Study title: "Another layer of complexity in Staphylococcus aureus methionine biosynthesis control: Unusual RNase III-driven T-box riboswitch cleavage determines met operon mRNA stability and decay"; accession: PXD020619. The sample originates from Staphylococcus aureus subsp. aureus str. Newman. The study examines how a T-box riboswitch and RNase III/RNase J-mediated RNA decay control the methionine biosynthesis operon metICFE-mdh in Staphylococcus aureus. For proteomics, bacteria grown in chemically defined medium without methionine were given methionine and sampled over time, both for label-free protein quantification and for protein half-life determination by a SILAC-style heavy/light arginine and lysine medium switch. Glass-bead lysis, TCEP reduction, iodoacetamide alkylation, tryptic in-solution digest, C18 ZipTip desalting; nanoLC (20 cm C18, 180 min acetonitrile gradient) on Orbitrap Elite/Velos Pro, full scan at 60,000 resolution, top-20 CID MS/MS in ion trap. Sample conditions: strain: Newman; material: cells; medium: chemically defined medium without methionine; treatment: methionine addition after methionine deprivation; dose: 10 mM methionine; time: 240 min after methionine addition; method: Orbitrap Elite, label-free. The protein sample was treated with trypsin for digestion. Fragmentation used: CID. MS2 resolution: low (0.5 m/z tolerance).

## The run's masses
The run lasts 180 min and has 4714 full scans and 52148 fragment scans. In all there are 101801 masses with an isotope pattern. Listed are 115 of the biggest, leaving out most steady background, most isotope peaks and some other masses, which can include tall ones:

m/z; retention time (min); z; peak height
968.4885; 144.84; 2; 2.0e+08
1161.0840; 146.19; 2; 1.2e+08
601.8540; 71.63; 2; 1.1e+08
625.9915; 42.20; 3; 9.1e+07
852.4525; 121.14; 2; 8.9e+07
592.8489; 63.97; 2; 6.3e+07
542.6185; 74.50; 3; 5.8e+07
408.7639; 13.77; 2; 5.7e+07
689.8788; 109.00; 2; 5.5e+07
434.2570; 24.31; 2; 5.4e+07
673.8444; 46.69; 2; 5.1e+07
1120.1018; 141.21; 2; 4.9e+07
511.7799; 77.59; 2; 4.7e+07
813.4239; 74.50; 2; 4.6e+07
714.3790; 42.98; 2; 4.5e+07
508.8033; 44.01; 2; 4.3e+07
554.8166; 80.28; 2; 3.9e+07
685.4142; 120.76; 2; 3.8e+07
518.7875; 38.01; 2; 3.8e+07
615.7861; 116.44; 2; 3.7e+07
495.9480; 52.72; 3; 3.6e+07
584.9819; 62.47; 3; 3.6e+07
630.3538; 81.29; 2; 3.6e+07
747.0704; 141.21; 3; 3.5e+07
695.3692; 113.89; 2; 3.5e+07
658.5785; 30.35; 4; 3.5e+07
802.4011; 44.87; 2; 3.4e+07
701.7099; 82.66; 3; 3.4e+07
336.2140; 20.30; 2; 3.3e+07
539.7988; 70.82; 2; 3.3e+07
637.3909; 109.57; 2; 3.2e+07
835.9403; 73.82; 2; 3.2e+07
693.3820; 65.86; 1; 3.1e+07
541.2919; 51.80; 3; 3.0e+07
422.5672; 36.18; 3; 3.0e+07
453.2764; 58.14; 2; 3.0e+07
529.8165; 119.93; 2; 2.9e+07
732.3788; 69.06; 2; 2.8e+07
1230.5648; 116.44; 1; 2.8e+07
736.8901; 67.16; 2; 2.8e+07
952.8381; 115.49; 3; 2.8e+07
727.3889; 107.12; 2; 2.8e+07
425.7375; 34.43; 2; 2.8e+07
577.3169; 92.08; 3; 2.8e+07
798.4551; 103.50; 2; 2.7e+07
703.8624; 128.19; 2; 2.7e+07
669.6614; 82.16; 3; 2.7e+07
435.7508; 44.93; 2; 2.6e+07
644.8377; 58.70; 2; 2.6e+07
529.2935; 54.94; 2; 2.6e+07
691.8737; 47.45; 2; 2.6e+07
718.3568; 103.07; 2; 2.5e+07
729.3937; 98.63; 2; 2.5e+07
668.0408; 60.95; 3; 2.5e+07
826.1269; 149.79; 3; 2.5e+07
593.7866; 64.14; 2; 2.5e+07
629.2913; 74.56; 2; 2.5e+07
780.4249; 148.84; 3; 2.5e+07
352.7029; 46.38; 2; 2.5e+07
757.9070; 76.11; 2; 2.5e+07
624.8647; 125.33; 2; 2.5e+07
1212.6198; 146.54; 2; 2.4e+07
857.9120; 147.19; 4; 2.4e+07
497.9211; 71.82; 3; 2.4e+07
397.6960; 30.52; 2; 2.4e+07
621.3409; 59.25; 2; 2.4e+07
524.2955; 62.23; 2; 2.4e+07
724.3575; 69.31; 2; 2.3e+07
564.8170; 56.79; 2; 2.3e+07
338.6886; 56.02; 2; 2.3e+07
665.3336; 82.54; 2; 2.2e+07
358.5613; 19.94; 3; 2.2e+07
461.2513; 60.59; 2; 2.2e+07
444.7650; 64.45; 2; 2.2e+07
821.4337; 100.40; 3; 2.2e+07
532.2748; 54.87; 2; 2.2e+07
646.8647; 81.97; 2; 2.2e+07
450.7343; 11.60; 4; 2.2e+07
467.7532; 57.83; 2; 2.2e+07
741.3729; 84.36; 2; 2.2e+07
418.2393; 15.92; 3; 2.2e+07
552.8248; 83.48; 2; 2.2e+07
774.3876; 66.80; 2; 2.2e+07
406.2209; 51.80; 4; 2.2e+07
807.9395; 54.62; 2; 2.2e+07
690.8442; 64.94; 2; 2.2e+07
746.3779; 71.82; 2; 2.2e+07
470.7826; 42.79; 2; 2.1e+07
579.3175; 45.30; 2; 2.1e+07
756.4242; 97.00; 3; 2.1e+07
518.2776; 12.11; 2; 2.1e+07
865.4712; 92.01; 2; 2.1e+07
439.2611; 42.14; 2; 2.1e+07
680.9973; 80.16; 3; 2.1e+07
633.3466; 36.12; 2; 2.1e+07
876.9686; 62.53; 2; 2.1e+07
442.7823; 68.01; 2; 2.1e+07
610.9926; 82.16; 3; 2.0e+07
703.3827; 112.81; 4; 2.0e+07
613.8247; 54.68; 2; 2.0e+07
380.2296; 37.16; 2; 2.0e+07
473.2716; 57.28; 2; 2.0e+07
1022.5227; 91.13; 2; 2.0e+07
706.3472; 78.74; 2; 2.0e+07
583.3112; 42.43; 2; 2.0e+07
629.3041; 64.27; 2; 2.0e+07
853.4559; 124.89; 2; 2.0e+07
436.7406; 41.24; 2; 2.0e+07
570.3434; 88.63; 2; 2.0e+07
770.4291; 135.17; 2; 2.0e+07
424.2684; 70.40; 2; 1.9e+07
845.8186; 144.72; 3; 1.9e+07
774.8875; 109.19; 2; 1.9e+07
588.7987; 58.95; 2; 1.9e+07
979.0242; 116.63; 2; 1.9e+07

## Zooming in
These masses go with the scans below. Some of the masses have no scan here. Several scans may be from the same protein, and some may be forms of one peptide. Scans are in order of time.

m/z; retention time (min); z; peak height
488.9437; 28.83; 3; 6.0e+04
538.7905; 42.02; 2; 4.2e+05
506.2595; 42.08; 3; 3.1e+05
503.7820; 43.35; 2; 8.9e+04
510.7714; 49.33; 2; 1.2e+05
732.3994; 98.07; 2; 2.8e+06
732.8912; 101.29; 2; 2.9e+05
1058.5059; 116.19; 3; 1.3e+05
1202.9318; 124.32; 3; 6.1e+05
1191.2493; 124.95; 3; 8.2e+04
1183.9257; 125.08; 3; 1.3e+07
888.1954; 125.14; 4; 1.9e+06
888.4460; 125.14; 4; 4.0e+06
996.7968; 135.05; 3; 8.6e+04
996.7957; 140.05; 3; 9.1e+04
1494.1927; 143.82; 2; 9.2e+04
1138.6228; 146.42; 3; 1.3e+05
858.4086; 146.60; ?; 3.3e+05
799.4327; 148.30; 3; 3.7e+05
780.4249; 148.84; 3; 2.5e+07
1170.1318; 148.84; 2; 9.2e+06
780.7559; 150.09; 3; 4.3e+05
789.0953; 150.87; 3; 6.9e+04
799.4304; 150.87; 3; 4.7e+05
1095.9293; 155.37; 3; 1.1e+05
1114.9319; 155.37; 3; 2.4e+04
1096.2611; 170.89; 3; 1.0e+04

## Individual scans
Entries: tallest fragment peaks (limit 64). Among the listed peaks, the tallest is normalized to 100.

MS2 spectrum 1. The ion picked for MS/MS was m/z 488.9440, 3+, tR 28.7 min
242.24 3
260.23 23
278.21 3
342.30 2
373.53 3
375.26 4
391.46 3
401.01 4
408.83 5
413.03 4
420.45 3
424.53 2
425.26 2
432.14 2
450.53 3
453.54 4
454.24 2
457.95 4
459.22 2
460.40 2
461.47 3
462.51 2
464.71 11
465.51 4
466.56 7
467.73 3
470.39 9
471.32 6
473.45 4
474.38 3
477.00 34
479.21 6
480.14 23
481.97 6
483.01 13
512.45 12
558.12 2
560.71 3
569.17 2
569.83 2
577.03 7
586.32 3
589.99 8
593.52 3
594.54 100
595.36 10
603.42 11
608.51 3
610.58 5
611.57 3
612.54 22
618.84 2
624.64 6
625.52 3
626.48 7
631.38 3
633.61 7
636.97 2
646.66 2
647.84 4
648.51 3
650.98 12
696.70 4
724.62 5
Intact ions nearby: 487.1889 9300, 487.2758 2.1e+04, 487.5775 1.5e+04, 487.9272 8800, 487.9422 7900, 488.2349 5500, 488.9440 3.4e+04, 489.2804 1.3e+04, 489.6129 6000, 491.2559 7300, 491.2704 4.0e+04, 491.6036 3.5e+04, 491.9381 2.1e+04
Proposed peptide: QIAEALKAQHDIK
Match probability: 40%
Source protein: Large ribosomal subunit protein bL9 (rplI, A6QD54), if the peptide is right
Fragment matches:
y2	260.23
y3	375.26
y8^2	477.00
prec-H2O^3	483.01
y4 or y9^2	512.45
b11-H2O^2	594.54
b11^2 or y11-H2O^2	603.42
y11^2	612.54
b6	626.48
b12-H2O^2	650.98

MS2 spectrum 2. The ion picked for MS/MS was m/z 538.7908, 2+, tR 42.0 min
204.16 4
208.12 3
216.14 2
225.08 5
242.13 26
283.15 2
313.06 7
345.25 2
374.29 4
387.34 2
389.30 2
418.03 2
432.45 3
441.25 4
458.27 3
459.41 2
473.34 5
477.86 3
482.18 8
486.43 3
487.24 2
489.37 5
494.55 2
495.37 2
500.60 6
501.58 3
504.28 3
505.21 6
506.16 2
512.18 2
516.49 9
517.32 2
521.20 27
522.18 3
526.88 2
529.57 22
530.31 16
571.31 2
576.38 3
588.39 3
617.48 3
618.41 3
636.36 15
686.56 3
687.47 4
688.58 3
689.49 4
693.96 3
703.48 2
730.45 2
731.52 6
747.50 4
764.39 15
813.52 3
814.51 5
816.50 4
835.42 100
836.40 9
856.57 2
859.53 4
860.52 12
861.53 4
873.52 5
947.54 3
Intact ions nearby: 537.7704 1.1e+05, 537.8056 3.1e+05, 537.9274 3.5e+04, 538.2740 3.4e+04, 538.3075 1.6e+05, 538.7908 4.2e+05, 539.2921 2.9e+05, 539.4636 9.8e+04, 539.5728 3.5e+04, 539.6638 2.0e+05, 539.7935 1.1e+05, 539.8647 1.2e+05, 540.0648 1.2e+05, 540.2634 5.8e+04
Proposed peptide: no reliable match

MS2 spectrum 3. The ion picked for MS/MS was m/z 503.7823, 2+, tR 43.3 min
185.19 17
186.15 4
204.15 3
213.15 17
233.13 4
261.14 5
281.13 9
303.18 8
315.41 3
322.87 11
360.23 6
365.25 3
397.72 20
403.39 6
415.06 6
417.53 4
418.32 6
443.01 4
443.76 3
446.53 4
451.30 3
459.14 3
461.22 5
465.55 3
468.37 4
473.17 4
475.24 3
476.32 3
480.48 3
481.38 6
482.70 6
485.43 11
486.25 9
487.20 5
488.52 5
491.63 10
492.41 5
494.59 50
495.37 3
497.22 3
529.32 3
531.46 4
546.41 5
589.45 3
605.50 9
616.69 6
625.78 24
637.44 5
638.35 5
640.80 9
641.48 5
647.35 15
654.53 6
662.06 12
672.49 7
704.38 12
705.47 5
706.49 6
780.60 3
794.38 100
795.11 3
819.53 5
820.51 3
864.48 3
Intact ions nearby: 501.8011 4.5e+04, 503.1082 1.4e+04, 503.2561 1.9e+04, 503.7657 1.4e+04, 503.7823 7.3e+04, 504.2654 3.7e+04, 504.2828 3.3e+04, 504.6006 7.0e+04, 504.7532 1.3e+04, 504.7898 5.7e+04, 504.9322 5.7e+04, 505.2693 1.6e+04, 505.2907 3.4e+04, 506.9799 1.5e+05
Proposed peptide: unknown

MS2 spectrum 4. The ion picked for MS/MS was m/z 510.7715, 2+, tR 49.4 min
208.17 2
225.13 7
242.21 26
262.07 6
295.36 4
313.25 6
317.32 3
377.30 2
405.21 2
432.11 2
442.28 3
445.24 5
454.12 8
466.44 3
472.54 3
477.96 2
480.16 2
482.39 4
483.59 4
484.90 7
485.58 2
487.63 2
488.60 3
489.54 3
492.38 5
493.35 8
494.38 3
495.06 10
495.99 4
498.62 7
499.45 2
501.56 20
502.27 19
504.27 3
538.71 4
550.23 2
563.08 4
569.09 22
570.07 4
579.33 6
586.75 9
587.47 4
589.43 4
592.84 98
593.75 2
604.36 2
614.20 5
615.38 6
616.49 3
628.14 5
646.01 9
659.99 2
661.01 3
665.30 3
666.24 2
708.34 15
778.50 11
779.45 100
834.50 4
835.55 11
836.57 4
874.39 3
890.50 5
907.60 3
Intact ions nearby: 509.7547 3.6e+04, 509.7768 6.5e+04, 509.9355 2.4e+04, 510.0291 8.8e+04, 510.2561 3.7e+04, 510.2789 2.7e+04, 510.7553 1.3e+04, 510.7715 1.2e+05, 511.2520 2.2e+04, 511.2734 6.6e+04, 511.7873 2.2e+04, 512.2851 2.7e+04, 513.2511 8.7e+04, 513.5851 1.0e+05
Proposed peptide: LQAQ(+0.98)FDAVK
Match probability: 99%
Source protein: Pyruvate dehydrogenase E1 component subunit alpha (pdhA, P60089)
Fragment matches:
b2-NH3	225.13
b2	242.21
b3	313.25
y3	317.32
b4	442.28
prec-H2O^2	501.56
y5	579.33
b5	589.43
y6	708.34
y7	779.45
b8	874.39
y8-NH3	890.50

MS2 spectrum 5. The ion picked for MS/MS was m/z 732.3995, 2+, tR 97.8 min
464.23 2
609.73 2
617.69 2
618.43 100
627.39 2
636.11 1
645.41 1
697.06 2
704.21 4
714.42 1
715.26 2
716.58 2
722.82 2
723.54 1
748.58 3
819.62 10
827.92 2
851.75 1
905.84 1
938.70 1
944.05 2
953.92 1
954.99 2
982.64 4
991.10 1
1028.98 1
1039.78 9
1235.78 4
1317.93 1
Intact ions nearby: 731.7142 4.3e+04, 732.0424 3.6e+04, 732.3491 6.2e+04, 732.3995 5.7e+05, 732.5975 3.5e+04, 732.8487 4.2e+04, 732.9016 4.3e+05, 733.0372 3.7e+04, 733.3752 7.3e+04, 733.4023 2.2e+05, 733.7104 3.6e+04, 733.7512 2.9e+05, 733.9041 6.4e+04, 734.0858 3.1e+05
Proposed peptide: EVPVGYANNFLLK
Match probability: 99%
Source protein: Large ribosomal subunit protein bL9 (rplI, A6QD54)
Fragment matches:
b5-H2O	464.23
y11^2	618.43
b6-H2O	627.39
b6	645.41
y6	748.58
y7	819.62
y8	982.64
y9	1039.78
y11	1235.78

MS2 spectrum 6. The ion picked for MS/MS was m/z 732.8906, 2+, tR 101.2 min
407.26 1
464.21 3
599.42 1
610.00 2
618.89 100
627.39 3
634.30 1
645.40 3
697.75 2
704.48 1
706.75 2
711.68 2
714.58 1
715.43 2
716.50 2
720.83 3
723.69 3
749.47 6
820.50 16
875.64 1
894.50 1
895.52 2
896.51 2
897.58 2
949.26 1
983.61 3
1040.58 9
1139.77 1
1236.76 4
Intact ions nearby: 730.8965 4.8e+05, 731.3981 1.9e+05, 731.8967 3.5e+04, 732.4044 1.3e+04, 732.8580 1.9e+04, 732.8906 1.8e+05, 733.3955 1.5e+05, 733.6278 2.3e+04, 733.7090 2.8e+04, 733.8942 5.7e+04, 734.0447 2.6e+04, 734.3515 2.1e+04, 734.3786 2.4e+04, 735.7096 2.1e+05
Proposed peptide: EVPVGYAN(+0.98)NFLLK
Match probability: 80%
Alternative assignments: EVPVGYANN(+0.98)FLLK 15%
The doubt is over which residue is modified.
Source protein: Large ribosomal subunit protein bL9 (rplI, A6QD54)
Fragment matches, taking the likeliest candidate:
b4-H2O	407.26
b5-H2O	464.21
y11^2	618.89
b6-H2O	627.39
b6	645.40
y6	749.47
y7	820.50
y8	983.61
y9	1040.58
y11	1236.76

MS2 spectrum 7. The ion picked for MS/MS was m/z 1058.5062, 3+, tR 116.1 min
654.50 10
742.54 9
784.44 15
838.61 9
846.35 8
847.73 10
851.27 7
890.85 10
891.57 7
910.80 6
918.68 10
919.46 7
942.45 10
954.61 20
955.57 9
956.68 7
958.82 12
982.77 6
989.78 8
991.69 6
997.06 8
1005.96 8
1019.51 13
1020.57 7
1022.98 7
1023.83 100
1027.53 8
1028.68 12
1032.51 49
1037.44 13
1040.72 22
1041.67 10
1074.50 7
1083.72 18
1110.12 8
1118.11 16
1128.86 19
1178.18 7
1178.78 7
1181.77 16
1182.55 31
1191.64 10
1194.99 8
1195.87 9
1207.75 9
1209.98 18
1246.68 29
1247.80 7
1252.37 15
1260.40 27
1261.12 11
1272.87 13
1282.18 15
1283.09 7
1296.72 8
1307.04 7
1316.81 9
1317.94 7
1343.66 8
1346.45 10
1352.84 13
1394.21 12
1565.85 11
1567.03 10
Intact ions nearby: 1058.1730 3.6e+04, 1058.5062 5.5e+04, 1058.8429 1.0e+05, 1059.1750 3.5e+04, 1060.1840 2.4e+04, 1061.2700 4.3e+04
Proposed peptide: GKNAVAITYTGDGGSSQGDFYEGINFAAAYK at M+1
Match probability: 85%
Source protein: Pyruvate dehydrogenase E1 component subunit alpha (pdhA, P60089)
Fragment matches:
b7	654.50
y7	784.44
y15-H2O^2	838.61
y15^2	847.73
y16^2 or b19^2	890.85
b9	918.68
y9	954.61
y9 13C	955.57
b10	1019.51
b10 13C	1020.57
y10	1083.72
b22^2	1110.12
b12	1191.64
b24^2	1194.99
y11	1246.68
y11 13C	1247.80
b25^2	1252.37
y24^2	1260.40
y25^2 or b26-H2O^2	1316.81
y14	1565.85
y14 13C	1567.03

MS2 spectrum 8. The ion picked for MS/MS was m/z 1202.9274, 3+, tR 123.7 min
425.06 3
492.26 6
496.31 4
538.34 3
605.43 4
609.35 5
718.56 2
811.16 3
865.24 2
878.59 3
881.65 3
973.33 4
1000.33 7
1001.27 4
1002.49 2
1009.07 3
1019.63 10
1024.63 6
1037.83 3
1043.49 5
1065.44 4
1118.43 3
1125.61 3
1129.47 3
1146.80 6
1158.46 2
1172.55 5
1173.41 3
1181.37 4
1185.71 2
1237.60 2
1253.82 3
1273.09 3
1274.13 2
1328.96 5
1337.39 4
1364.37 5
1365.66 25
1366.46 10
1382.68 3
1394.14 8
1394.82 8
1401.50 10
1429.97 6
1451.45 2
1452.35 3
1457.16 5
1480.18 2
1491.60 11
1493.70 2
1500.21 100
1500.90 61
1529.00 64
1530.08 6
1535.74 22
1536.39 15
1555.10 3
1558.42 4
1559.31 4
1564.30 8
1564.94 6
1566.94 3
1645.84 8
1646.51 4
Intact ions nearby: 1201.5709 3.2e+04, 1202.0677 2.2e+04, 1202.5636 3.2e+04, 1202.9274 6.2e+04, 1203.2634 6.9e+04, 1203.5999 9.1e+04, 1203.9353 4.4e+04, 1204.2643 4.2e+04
Proposed peptide: (+57.02)-LGFYAPTAGQEASQLASQYALEKEDYILPGYR
Match probability: 65%
Source protein: Pyruvate dehydrogenase E1 component subunit alpha (pdhA, P60089), if the peptide is right
Fragment matches:
y4	492.26
b4	538.34
y5	605.43
b5	609.35
y6	718.56
b8	878.59
y7	881.65
y9	1125.61
y20^2	1172.55
y10	1253.82
y11-NH3 or y24^2	1365.66
y11	1382.68
y26^2	1451.45
y27-NH3^2	1491.60
y27^2	1500.21
y28^2	1535.74
b28^2	1558.42
y13	1566.94
b16-NH3	1645.84

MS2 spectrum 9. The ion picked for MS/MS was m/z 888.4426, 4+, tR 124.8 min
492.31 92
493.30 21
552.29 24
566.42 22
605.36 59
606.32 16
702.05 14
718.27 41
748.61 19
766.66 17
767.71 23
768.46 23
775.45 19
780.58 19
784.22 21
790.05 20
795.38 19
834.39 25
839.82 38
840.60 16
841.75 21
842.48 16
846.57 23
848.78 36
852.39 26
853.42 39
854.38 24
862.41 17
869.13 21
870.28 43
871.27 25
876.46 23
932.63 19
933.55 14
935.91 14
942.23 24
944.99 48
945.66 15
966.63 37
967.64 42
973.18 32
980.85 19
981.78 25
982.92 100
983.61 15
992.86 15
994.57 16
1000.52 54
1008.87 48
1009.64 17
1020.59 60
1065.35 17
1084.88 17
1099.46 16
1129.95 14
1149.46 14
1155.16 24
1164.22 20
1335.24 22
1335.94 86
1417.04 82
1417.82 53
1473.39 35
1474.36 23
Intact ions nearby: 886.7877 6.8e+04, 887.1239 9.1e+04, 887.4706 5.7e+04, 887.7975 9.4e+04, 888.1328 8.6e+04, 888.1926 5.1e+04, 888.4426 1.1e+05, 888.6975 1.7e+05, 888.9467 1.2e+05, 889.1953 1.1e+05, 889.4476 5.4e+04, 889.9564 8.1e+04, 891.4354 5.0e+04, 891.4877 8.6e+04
Proposed peptide: LGFYAPTAGQEASQLASQ(+0.98)YALEKEDYILPGYR
Match probability: 35%
Alternative assignments: LGFYAPTAGQEASQLASQYALEKEDYILPGYR at M+1 20%; LGFYAPTAGQEASQ(+0.98)LASQYALEKEDYILPGYR 15%; LGFYAPTAGQ(+0.98)EASQLASQYALEKEDYILPGYR 10%
Source protein: Pyruvate dehydrogenase E1 component subunit alpha (pdhA, P60089), if the peptide is right
Fragment matches, taking the likeliest candidate:
y4	492.31
y4 13C	493.30
b5	552.29
y5	605.36
y5 13C	606.32
y6	718.27
y12^2	748.61
y13^2	784.22
b19^2	992.86
y17^2	1008.87
y19^2	1129.95
b22^2	1149.46
b25^2	1335.94
b26^2	1417.04

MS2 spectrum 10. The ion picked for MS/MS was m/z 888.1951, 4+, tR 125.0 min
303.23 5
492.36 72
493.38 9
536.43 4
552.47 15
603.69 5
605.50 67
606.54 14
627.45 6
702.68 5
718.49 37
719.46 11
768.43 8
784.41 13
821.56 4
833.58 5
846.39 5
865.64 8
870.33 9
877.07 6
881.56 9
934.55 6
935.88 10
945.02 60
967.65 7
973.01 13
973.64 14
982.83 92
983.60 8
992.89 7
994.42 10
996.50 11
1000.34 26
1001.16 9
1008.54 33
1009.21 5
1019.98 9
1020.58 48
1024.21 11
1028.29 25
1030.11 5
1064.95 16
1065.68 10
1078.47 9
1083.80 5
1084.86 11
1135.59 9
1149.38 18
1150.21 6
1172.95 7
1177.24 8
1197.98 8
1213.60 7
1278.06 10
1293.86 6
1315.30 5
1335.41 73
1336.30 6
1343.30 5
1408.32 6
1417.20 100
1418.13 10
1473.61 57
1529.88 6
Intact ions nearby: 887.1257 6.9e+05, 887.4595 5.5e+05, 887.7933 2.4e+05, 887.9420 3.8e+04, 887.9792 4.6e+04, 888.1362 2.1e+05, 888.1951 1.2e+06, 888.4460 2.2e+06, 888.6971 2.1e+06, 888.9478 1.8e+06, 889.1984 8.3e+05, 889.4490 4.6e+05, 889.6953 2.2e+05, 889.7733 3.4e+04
Proposed peptide: LGFYAPTAGQEASQLASQYALEKEDYILPGYR
Match probability: 99%
Source protein: Pyruvate dehydrogenase E1 component subunit alpha (pdhA, P60089)
Fragment matches:
y5^2	303.23
y4	492.36
y4 13C	493.38
b5	552.47
y5	605.50
y5 13C	606.54
y10^2	627.45
y6	718.49
y6 13C	719.46
y13^2	784.41
b8	821.56
y14^2	865.64
y7	881.56
y25^3	934.55
y16^2	973.01
b19^2	992.89
y8	996.50
y27^3 or y17-NH3^2	1000.34
y17^2	1008.54
y28^3	1024.21
b20^2	1028.29
y18^2	1064.95
y29^3	1078.47
b21^2	1084.86
b11	1135.59
b22^2	1149.38
y20^2	1172.95
b24^2	1278.06
b13	1293.86
b25^2	1335.41
b27^2	1473.61
b28^2	1529.88

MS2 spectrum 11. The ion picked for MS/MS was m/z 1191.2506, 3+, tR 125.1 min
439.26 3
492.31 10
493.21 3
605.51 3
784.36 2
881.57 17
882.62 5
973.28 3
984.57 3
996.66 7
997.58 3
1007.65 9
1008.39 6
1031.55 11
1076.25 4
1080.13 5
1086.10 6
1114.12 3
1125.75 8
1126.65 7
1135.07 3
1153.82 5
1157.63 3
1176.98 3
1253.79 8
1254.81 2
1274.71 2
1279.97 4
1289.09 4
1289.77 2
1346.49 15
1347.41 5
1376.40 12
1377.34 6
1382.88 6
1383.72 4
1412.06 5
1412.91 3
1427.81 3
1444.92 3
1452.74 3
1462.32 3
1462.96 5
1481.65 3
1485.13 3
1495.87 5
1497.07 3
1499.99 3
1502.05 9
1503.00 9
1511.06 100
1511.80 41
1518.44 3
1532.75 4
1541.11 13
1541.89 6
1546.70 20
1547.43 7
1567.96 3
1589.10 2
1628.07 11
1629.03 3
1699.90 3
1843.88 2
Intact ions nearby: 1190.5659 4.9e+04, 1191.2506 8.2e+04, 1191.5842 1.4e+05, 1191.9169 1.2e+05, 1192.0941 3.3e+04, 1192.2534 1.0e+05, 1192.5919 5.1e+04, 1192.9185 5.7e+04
Against scan 10, this peptide measures about 21.98 Da heavier. Recurring here: scan 10's y4, y5, y7, y8 and y16^2. Moved by the same mass, divided by the ion's charge: that scan's b11 to 1157.63, b25^2 to 1346.49, b28^2 to 1541.11, y28^3 to 1031.55.
Proposed peptide: LGFYAPTAGQEASQLASQYALEKEDYILPGYR plus a sodium ion in place of a proton (+21.982 Da), site not determined
Match probability: 90%
Source protein: Pyruvate dehydrogenase E1 component subunit alpha (pdhA, P60089)
Fragment matches:
y4	492.31
y4 13C	493.21
y5	605.51
y7	881.57
y7 13C	882.62
y16^2	973.28
y8	996.66
y8 13C	997.58
y27^3	1007.65
y28^3	1031.55
y9	1125.75
b11	1157.63
y10	1253.79
y10 13C	1254.81
b25^2	1346.49
y24^2	1376.40
y11	1382.88
y11 13C	1383.72
y25^2	1412.06
b26^2	1427.81
y26^2	1462.32
y12	1495.87
y12 13C	1497.07
y27-H2O^2	1502.05
y27^2	1511.06
b28^2	1541.11
y28^2	1546.70
y29^2 or b16	1628.07

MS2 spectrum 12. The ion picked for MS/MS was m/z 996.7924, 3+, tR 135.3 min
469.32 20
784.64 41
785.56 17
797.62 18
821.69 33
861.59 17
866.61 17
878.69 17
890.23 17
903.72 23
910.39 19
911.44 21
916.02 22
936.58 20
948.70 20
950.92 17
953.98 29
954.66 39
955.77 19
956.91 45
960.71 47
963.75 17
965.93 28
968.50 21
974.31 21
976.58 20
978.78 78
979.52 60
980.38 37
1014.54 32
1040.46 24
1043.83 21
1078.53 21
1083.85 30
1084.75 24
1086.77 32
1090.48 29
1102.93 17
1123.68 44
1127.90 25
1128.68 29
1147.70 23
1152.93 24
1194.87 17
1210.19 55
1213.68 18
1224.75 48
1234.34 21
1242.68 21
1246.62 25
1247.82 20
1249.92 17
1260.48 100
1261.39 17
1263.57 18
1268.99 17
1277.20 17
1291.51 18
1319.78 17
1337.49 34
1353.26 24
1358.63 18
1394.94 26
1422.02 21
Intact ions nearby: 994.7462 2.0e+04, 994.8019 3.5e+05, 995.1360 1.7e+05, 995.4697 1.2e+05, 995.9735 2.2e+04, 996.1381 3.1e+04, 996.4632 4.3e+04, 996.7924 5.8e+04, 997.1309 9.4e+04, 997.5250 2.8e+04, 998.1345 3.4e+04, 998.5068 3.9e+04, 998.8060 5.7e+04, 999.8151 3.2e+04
Proposed peptide: NAVAITYTGDGGSSQ(+0.98)GDFYEGINFAAAYK
Match probability: 50%
Alternative assignments: N(+0.98)AVAITYTGDGGSSQGDFYEGINFAAAYK 5%
The doubt is over which residue is modified.
Source protein: Pyruvate dehydrogenase E1 component subunit alpha (pdhA, P60089), if the peptide is right
Fragment matches, taking the likeliest candidate:
b5	469.32
y7	784.64
y7 13C	785.56
y9-H2O	936.58
y9	954.66
y9 13C	955.77
y18^2	963.75
y10	1083.85
y10 13C	1084.75
y22^2	1128.68
y23^2	1210.19
b24-H2O^2	1224.75
y11	1246.62
b25-H2O^2 or y24^2	1260.48
b28^2	1422.02

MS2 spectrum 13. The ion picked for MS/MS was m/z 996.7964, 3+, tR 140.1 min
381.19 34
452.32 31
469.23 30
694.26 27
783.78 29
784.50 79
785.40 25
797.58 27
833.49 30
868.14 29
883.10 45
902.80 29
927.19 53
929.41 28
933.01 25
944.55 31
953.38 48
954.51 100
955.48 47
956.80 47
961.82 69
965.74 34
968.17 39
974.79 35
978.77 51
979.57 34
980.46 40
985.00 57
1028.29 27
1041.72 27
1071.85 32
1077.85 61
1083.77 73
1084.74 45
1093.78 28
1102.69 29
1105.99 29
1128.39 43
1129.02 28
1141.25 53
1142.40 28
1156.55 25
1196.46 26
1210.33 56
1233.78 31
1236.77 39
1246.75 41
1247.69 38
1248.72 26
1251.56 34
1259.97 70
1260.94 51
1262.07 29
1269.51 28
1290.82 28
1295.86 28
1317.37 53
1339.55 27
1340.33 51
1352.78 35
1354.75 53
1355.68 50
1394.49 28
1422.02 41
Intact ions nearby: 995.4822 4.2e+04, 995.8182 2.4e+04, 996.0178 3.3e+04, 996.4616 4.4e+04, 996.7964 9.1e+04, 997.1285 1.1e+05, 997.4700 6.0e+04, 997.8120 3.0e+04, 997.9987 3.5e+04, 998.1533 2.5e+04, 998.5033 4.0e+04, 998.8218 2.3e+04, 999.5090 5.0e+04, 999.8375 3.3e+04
Proposed peptide: NAVAITYTGDGGSSQGDFYEGINFAAAYK at M+1
Match probability: 35%
Alternative assignments: NAVAITYTGDGGSSQGDFYEGIN(+0.98)FAAAYK 35%; NAVAITYTGDGGSSQ(+0.98)GDFYEGINFAAAYK 5%
Source protein: Pyruvate dehydrogenase E1 component subunit alpha (pdhA, P60089), if the peptide is right
Fragment matches, taking the likeliest candidate:
y3	381.19
y4	452.32
b5	469.23
y14^2	783.78
y7	784.50
y7 13C	785.40
b19^2	953.38
y9	954.51
y9 13C	955.48
y21^2	1077.85
y10	1083.77
y10 13C	1084.74
b22-H2O^2	1093.78
b22^2 or b12-H2O	1102.69
y22^2	1128.39
y11	1246.75
y11 13C	1247.69
y24^2 or b25-H2O^2	1259.97
b27^2	1339.55

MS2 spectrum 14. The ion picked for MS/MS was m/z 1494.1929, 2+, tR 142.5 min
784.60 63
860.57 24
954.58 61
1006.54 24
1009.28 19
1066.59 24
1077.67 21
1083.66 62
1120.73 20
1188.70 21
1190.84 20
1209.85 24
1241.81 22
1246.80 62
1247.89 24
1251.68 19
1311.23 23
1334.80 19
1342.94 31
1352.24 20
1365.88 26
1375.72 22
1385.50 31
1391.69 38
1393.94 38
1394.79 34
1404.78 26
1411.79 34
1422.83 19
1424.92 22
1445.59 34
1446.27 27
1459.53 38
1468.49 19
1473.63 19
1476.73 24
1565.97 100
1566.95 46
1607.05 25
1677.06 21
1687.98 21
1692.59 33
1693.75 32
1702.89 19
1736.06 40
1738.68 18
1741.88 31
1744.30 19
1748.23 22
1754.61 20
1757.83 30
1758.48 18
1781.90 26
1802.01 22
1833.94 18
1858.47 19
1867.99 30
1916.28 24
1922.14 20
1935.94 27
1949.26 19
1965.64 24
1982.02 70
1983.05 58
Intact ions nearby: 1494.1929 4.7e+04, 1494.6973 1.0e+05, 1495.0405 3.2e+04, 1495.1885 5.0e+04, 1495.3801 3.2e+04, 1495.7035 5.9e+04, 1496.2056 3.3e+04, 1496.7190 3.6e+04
Proposed peptide: NAVAITYTGDGGSSQGDFYEGINFAAAYK
Match probability: 90%
Source protein: Pyruvate dehydrogenase E1 component subunit alpha (pdhA, P60089)
Fragment matches:
y7	784.60
y9	954.58
b10	1006.54
y10-NH3	1066.59
y21^2	1077.67
y10	1083.66
b12	1120.73
b13-NH3	1190.84
y23^2	1209.85
y11	1246.80
y11 13C	1247.89
y26^2	1352.24
y12-H2O	1375.72
y12	1393.94
y12 13C	1394.79
b15-H2O	1404.78
b15	1422.83
y14	1565.97
y14 13C	1566.95
b18	1741.88
y17	1867.99
y19	1982.02
y19 13C	1983.05

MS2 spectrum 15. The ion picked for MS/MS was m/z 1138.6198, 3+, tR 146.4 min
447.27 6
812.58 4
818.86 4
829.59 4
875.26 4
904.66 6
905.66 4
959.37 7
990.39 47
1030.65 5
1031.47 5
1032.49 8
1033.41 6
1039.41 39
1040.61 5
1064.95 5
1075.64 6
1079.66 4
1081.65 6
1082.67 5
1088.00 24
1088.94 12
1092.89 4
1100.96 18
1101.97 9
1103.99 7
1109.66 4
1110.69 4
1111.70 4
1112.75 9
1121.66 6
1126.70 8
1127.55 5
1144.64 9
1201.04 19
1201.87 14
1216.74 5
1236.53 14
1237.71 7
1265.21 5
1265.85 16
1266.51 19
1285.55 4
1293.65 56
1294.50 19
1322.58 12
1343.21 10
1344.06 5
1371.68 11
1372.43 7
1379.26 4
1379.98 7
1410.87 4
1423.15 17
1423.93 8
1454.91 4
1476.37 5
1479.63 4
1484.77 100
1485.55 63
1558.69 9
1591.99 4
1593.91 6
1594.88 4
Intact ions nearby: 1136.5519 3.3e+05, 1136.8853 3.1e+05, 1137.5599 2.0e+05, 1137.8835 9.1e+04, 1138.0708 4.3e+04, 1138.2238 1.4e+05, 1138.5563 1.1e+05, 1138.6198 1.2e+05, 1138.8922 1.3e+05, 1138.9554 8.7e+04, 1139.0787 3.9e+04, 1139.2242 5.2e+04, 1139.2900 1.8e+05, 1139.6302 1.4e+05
Proposed peptide: GNQFPEGVNALSPQIIIGAQYIQAAGVAFALKK
Match probability: 90%
Source protein: Pyruvate dehydrogenase E1 component subunit alpha (pdhA, P60089)
Fragment matches:
b4	447.27
y17^2	875.26
y9	904.66
y9 13C	905.66
y29^3	990.39
y30^3	1039.41
y21^2	1100.96
y22^2	1144.64
y23^2	1201.04
y12	1216.74
y24^2	1236.53
y25^2 or b13-H2O	1293.65
y26^2	1343.21
y27^2	1371.68
y13	1379.98
y29^2	1484.77

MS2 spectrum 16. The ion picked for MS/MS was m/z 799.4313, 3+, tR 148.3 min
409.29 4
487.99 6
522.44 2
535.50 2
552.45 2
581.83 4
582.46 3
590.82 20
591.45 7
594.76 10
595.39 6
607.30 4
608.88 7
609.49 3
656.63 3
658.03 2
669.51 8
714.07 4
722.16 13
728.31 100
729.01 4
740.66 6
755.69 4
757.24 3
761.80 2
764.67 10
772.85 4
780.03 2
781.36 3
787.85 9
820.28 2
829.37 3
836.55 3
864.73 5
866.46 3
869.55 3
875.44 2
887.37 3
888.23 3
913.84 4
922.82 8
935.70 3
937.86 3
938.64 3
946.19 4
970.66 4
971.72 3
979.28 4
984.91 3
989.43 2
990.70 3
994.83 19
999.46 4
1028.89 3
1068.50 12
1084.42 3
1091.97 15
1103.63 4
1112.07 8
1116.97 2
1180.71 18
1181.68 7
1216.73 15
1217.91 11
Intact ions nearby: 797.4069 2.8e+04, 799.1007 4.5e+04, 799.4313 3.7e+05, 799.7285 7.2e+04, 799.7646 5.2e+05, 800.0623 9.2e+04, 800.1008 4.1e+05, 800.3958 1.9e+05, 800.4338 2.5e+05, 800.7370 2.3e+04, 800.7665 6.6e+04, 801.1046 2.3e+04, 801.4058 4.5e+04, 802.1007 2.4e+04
Proposed peptide: DVPQIIWH(+57.02)GLPLTEAFLFSR
Match probability: 65%
Source protein: Pyruvate dehydrogenase E1 component subunit alpha (pdhA, P60089), if the peptide is right
Fragment matches:
y3	409.29
y4	522.44
y10^2	590.82
b10^2	608.88
y5	669.51
b12^2	714.07
y18^3	728.31
b13^2	764.67
b15^2	864.73
y7	869.55
y15^2	922.82
y16^2	979.28
b17^2	994.83
b18^2	1068.50
y18^2	1091.97
b9	1103.63
b19^2	1112.07
y10	1180.71
y10 13C	1181.68
b10	1216.73
b10 13C	1217.91

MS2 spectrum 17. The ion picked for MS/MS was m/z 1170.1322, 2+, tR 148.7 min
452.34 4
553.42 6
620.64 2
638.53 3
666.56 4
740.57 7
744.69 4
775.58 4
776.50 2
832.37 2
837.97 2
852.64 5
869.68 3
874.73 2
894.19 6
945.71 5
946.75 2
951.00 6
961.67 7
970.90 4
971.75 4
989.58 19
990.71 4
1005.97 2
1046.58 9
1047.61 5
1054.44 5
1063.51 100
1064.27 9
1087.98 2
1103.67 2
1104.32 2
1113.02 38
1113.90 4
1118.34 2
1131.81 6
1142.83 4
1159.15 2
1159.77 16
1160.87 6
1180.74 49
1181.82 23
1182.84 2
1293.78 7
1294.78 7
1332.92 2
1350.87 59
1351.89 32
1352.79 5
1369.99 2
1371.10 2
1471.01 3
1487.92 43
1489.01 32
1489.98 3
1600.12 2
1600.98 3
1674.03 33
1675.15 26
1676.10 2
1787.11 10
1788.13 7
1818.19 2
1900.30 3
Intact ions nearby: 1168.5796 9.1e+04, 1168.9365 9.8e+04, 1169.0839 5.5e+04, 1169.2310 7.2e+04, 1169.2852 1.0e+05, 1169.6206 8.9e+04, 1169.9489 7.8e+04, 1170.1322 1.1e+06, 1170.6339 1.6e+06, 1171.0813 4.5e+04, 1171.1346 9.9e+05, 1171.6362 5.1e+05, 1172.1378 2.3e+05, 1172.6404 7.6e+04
Proposed peptide: DVPQIIWHGLPLTEAFLFSR
Match probability: 99%
Source protein: Pyruvate dehydrogenase E1 component subunit alpha (pdhA, P60089)
Fragment matches:
b5	553.42
a6	638.53
b6	666.56
y6	740.57
y13^2	744.69
b7	852.64
y7	869.68
y15^2	894.19
a8	961.67
b8	989.58
b8 13C	990.71
b9	1046.58
b9 13C	1047.61
y18^2	1063.51
y19^2	1113.02
a10	1131.81
b10-NH3	1142.83
b10	1159.77
b10 13C	1160.87
y10	1180.74
y10 13C	1181.82
y11	1293.78
y11 13C	1294.78
y12-H2O	1332.92
y12	1350.87
y12 13C	1351.89
b12	1369.99
b12 13C	1371.10
b13	1471.01
y13	1487.92
y13 13C	1489.01
b14	1600.12
y14	1674.03
y14 13C	1675.15
y15	1787.11
y15 13C	1788.13
b16	1818.19
y16	1900.30

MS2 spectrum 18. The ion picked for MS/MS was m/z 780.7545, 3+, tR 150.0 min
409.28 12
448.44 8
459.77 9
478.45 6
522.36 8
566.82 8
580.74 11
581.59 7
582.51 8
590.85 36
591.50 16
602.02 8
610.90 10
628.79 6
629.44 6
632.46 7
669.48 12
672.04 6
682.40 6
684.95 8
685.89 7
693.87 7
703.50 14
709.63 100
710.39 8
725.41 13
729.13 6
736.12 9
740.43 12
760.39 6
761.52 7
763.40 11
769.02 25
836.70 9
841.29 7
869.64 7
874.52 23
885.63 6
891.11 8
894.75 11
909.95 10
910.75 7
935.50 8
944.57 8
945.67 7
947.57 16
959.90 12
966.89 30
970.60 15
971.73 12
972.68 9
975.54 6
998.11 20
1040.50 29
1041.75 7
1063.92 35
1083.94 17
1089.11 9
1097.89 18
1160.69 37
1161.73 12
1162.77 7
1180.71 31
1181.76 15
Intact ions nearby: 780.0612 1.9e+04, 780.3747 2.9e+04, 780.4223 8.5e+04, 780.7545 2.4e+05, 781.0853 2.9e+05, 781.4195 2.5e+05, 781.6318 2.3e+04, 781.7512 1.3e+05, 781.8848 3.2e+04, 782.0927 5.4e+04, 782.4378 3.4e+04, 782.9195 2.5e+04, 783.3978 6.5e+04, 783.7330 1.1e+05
Compared with scan 17, this peptide measures about 0.99 Da heavier. The peaks in common include scan 17's y6, y7, y10 and y18^2.
Proposed peptide: DVPQ(+0.98)IIWHGLPLTEAFLFSR
Match probability: 70%
Source protein: Pyruvate dehydrogenase E1 component subunit alpha (pdhA, P60089), if the peptide is right
Fragment matches:
y3	409.28
y4	522.36
b10^2	580.74
y10^2	590.85
b11^2	629.44
y5	669.48
y18^3	709.63
y6	740.43
b15^2	836.70
y7	869.64
b16^2	909.95
b17^2	966.89
y8	970.60
y8 13C	971.73
y18^2	1063.92
b19^2	1083.94
b10	1160.69
b10 13C	1161.73
y10	1180.71
y10 13C	1181.76

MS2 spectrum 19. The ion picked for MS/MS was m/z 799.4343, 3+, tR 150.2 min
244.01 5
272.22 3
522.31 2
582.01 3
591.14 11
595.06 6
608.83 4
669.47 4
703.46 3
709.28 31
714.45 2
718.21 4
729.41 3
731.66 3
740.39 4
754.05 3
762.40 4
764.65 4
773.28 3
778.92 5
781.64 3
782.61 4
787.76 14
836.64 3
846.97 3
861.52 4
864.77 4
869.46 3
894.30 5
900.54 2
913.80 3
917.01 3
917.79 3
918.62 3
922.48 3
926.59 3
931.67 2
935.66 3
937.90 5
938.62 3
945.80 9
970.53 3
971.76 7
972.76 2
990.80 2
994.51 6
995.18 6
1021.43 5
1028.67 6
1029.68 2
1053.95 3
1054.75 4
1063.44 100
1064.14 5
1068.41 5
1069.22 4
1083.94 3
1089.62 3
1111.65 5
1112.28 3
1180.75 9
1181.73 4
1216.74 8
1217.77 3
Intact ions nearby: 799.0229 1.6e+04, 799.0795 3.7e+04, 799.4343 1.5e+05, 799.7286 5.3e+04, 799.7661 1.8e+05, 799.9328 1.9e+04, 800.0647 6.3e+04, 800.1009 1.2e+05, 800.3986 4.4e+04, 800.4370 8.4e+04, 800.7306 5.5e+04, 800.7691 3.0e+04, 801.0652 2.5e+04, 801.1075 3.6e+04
Relative to scan 17, this peptide measures about 57.03 Da heavier. Recurring here: that scan's y6, y7, y10, y15^2 and y18^2. Moved by the same mass: that scan's b10 to 1216.74.
Proposed peptide: (+57.02)-DVPQIIWHGLPLTEAFLFSR
Match probability: 65%
Alternative assignments: D(+57.02)VPQIIWHGLPLTEAFLFSR 15%
The doubt is over which residue is modified.
Source protein: Pyruvate dehydrogenase E1 component subunit alpha (pdhA, P60089)
Fragment matches, taking the likeliest candidate:
b2	272.22
y4	522.31
y10^2	591.14
y5	669.47
y18^3	709.28
y6	740.39
b13^2	764.65
y7	869.46
y15^2	894.30
y8	970.53
y18^2	1063.44
b19^2	1111.65
y10	1180.75
y10 13C	1181.73
b10	1216.74
b10 13C	1217.77

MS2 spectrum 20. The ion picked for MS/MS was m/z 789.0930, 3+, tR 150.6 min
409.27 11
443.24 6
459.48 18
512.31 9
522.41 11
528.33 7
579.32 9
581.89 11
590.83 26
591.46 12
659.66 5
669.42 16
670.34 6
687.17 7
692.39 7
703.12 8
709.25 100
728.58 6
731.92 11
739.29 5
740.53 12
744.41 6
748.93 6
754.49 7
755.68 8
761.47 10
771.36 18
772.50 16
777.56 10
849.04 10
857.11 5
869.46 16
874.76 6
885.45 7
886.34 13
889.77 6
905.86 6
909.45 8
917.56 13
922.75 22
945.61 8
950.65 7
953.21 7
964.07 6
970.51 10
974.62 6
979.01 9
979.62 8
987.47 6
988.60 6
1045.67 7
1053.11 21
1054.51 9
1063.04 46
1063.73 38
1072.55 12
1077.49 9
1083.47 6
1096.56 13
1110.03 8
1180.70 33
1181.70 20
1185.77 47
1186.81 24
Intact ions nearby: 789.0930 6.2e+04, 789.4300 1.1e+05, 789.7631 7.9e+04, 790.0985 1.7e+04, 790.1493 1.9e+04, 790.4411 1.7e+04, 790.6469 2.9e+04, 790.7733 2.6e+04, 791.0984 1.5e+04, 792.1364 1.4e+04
Relative to scan 17, this peptide measures about 26.01 Da heavier. Recurring here: scan 17's y6, y7, y10, y13^2 and y18^2. Shifted by that mass: that scan's b5 to 579.32, b6 to 692.39, b9 to 1072.55, b10 to 1185.77.
Proposed peptide: (+26.02)-DVPQIIWHGLPLTEAFLFSR
Match probability: 85%
Source protein: Pyruvate dehydrogenase E1 component subunit alpha (pdhA, P60089)
Fragment matches:
y3	409.27
y4	522.41
b5	579.32
y10-H2O^2	581.89
y10^2	590.83
y5	669.42
y5 13C	670.34
b6	692.39
y18^3	709.25
y6	740.53
y13^2	744.41
b13^2	748.93
b15^2	849.04
y7	869.46
b16^2	922.75
y16^2	950.65
y8	970.51
b17^2	979.01
y18^2	1063.04
b9	1072.55
b19^2	1096.56
y10	1180.70
y10 13C	1181.70
b10	1185.77
b10 13C	1186.81

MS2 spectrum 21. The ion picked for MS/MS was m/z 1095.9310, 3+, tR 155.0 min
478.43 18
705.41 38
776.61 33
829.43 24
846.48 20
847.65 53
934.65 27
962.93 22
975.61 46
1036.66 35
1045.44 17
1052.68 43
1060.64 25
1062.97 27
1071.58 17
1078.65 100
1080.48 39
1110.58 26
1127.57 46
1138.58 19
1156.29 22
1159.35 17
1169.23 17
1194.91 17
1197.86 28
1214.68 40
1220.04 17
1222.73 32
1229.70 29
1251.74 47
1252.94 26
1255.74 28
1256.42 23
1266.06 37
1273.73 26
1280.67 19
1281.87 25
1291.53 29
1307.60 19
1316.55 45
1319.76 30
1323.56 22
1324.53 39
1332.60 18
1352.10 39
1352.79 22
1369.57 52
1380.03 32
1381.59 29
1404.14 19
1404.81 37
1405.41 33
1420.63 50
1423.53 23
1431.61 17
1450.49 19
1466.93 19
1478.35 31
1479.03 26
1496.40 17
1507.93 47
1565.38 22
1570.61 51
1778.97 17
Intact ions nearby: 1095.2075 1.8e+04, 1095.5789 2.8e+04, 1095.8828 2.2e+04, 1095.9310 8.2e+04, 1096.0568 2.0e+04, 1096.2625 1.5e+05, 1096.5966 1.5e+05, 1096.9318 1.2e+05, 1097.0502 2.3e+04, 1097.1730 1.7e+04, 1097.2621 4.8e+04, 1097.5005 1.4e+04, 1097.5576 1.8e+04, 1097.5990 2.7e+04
Relative to scan 15, this peptide measures about 128.07 Da lighter. Shifted by that mass, divided by the ion's charge: scan 15's y9 to 776.61 (y8 here), y13 to 1251.74 (y12 here), y21^2 to 1036.66 (y20^2 here), y22^2 to 1080.48 (y21^2 here), y27^2 to 1307.60 (y26^2 here).
Proposed peptide: GNQFPEGVNALSPQIIIGAQYIQAAGVAFALK
Match probability: 90%
Source protein: Pyruvate dehydrogenase E1 component subunit alpha (pdhA, P60089)
Fragment matches:
y4	478.43
y7	705.41
y8	776.61
b8	829.43
y9	847.65
y10	975.61
y20^2	1036.66
y21^2	1080.48
b11-NH3	1110.58
b11	1127.57
b22^2	1156.29
b12	1214.68
y12	1251.74
b24^2	1255.74
b25^2	1291.53
y26^2	1307.60
b26^2	1319.76
b27^2	1369.57
y13	1380.03
b28^2	1404.81
y28^2	1420.63
b29^2	1478.35
y15	1507.93
b31^2	1570.61
b17	1778.97

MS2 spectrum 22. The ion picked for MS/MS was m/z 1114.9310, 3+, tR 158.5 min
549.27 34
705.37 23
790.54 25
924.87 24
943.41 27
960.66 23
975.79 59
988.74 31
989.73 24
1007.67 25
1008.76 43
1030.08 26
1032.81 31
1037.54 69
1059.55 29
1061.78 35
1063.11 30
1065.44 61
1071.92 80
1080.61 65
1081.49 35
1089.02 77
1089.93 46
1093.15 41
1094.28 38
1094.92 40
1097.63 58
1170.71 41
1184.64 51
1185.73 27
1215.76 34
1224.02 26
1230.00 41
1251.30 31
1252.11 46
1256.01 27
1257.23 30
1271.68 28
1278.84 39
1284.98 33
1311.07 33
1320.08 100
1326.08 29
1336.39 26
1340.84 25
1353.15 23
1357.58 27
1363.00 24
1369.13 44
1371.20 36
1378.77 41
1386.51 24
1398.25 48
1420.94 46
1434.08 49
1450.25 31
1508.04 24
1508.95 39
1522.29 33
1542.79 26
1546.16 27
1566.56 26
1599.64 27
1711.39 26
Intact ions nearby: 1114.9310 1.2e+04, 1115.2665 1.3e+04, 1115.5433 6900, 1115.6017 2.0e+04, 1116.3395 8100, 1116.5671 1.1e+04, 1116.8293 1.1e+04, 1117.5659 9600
Proposed peptide: (+57.02)-GNQFPEGVNALSPQIIIGAQYIQAAGVAFALK
Match probability: 40%
Source protein: Pyruvate dehydrogenase E1 component subunit alpha (pdhA, P60089), if the peptide is right
Fragment matches:
y10	975.79
y21^2	1080.61
y11	1089.02
y11 13C	1089.93
y12	1252.11
b25-H2O^2	1311.07
b25^2	1320.08
y13-NH3 or y27-H2O^2	1363.00
b13	1369.13
y15	1508.04
b30^2	1542.79

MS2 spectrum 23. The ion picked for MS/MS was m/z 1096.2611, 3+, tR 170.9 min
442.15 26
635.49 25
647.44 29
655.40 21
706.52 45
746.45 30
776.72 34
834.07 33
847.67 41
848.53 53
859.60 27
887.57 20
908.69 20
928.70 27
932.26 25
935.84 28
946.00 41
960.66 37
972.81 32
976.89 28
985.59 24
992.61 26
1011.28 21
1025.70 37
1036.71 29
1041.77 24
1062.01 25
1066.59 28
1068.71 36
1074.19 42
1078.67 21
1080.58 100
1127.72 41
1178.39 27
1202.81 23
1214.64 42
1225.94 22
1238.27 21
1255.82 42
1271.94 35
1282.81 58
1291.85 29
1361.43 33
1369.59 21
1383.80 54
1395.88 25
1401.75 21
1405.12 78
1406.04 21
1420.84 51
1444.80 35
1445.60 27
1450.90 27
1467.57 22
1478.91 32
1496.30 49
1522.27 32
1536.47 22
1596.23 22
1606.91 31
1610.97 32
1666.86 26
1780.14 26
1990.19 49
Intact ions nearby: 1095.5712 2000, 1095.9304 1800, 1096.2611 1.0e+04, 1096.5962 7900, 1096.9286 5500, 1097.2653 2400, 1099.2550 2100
Compared with scan 21, this peptide measures about 0.99 Da heavier. Recurring here: that scan's b11, b12, b25^2, b28^2, y8, y9, y21^2 and y28^2.
Proposed peptide: GNQFPEGVNALSPQ(+0.98)IIIGAQYIQAAGVAFALK
Match probability: 75%
Source protein: Pyruvate dehydrogenase E1 component subunit alpha (pdhA, P60089), if the peptide is right
Fragment matches:
b6-H2O	655.40
y8	776.72
b16^2	834.07
y9	847.67
y21^2	1080.58
b11	1127.72
b12	1214.64
b25-H2O^2	1282.81
b25^2	1291.85
b28^2	1405.12
y28^2	1420.84
y14	1450.90
b29^2	1478.91
b16	1666.86
b17	1780.14

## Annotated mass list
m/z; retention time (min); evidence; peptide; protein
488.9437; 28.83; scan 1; QIAEALKAQHDIK (only a guess); rplI, if the peptide is right
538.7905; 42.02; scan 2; not assigned; -
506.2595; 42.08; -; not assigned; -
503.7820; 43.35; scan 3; not assigned; -
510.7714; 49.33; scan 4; LQAQ(+0.98)FDAVK; pdhA
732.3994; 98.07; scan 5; EVPVGYANNFLLK; rplI
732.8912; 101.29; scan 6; EVPVGYAN(+0.98)NFLLK (site uncertain); rplI
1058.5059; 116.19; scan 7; GKNAVAITYTGDGGSSQGDFYEGINFAAAYK at M+1; pdhA
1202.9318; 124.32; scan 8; (+57.02)-LGFYAPTAGQEASQLASQYALEKEDYILPGYR (uncertain); pdhA, if the peptide is right
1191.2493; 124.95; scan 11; LGFYAPTAGQEASQLASQYALEKEDYILPGYR and a sodium ion in place of a proton (+21.982 Da), position not fixed by the fragments; pdhA
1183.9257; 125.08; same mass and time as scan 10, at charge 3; LGFYAPTAGQEASQLASQYALEKEDYILPGYR; pdhA
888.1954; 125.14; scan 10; LGFYAPTAGQEASQLASQYALEKEDYILPGYR; pdhA
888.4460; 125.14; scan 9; LGFYAPTAGQEASQLASQ(+0.98)YALEKEDYILPGYR (only a guess); pdhA, if the peptide is right
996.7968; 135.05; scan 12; NAVAITYTGDGGSSQ(+0.98)GDFYEGINFAAAYK (uncertain); pdhA, if the peptide is right
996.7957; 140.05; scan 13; NAVAITYTGDGGSSQGDFYEGINFAAAYK at M+1 (only a guess); pdhA, if the peptide is right
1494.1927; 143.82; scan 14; NAVAITYTGDGGSSQGDFYEGINFAAAYK; pdhA
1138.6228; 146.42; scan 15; GNQFPEGVNALSPQIIIGAQYIQAAGVAFALKK; pdhA
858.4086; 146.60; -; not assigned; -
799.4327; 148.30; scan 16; DVPQIIWH(+57.02)GLPLTEAFLFSR (uncertain); pdhA, if the peptide is right
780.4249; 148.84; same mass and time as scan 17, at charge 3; DVPQIIWHGLPLTEAFLFSR; pdhA
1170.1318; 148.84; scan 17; DVPQIIWHGLPLTEAFLFSR; pdhA
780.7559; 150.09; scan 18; DVPQ(+0.98)IIWHGLPLTEAFLFSR (uncertain); pdhA, if the peptide is right
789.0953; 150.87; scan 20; (+26.02)-DVPQIIWHGLPLTEAFLFSR; pdhA
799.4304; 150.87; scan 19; (+57.02)-DVPQIIWHGLPLTEAFLFSR (site uncertain); pdhA
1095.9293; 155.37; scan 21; GNQFPEGVNALSPQIIIGAQYIQAAGVAFALK; pdhA
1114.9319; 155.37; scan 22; (+57.02)-GNQFPEGVNALSPQIIIGAQYIQAAGVAFALK (only a guess); pdhA, if the peptide is right
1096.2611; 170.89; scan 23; GNQFPEGVNALSPQ(+0.98)IIIGAQYIQAAGVAFALK (uncertain); pdhA, if the peptide is right

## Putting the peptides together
- Scans 4, 7, 10, 11, 14, 15, 17, 19, 20 and 21: 7 peptides of Pyruvate dehydrogenase E1 component subunit alpha (pdhA, P60089). These scans cover residues 5-13, 74-125, 130-162 and 164-194 of its 370 residues. Scans 8, 9, 12, 13, 16, 18, 22 and 23 may belong here too.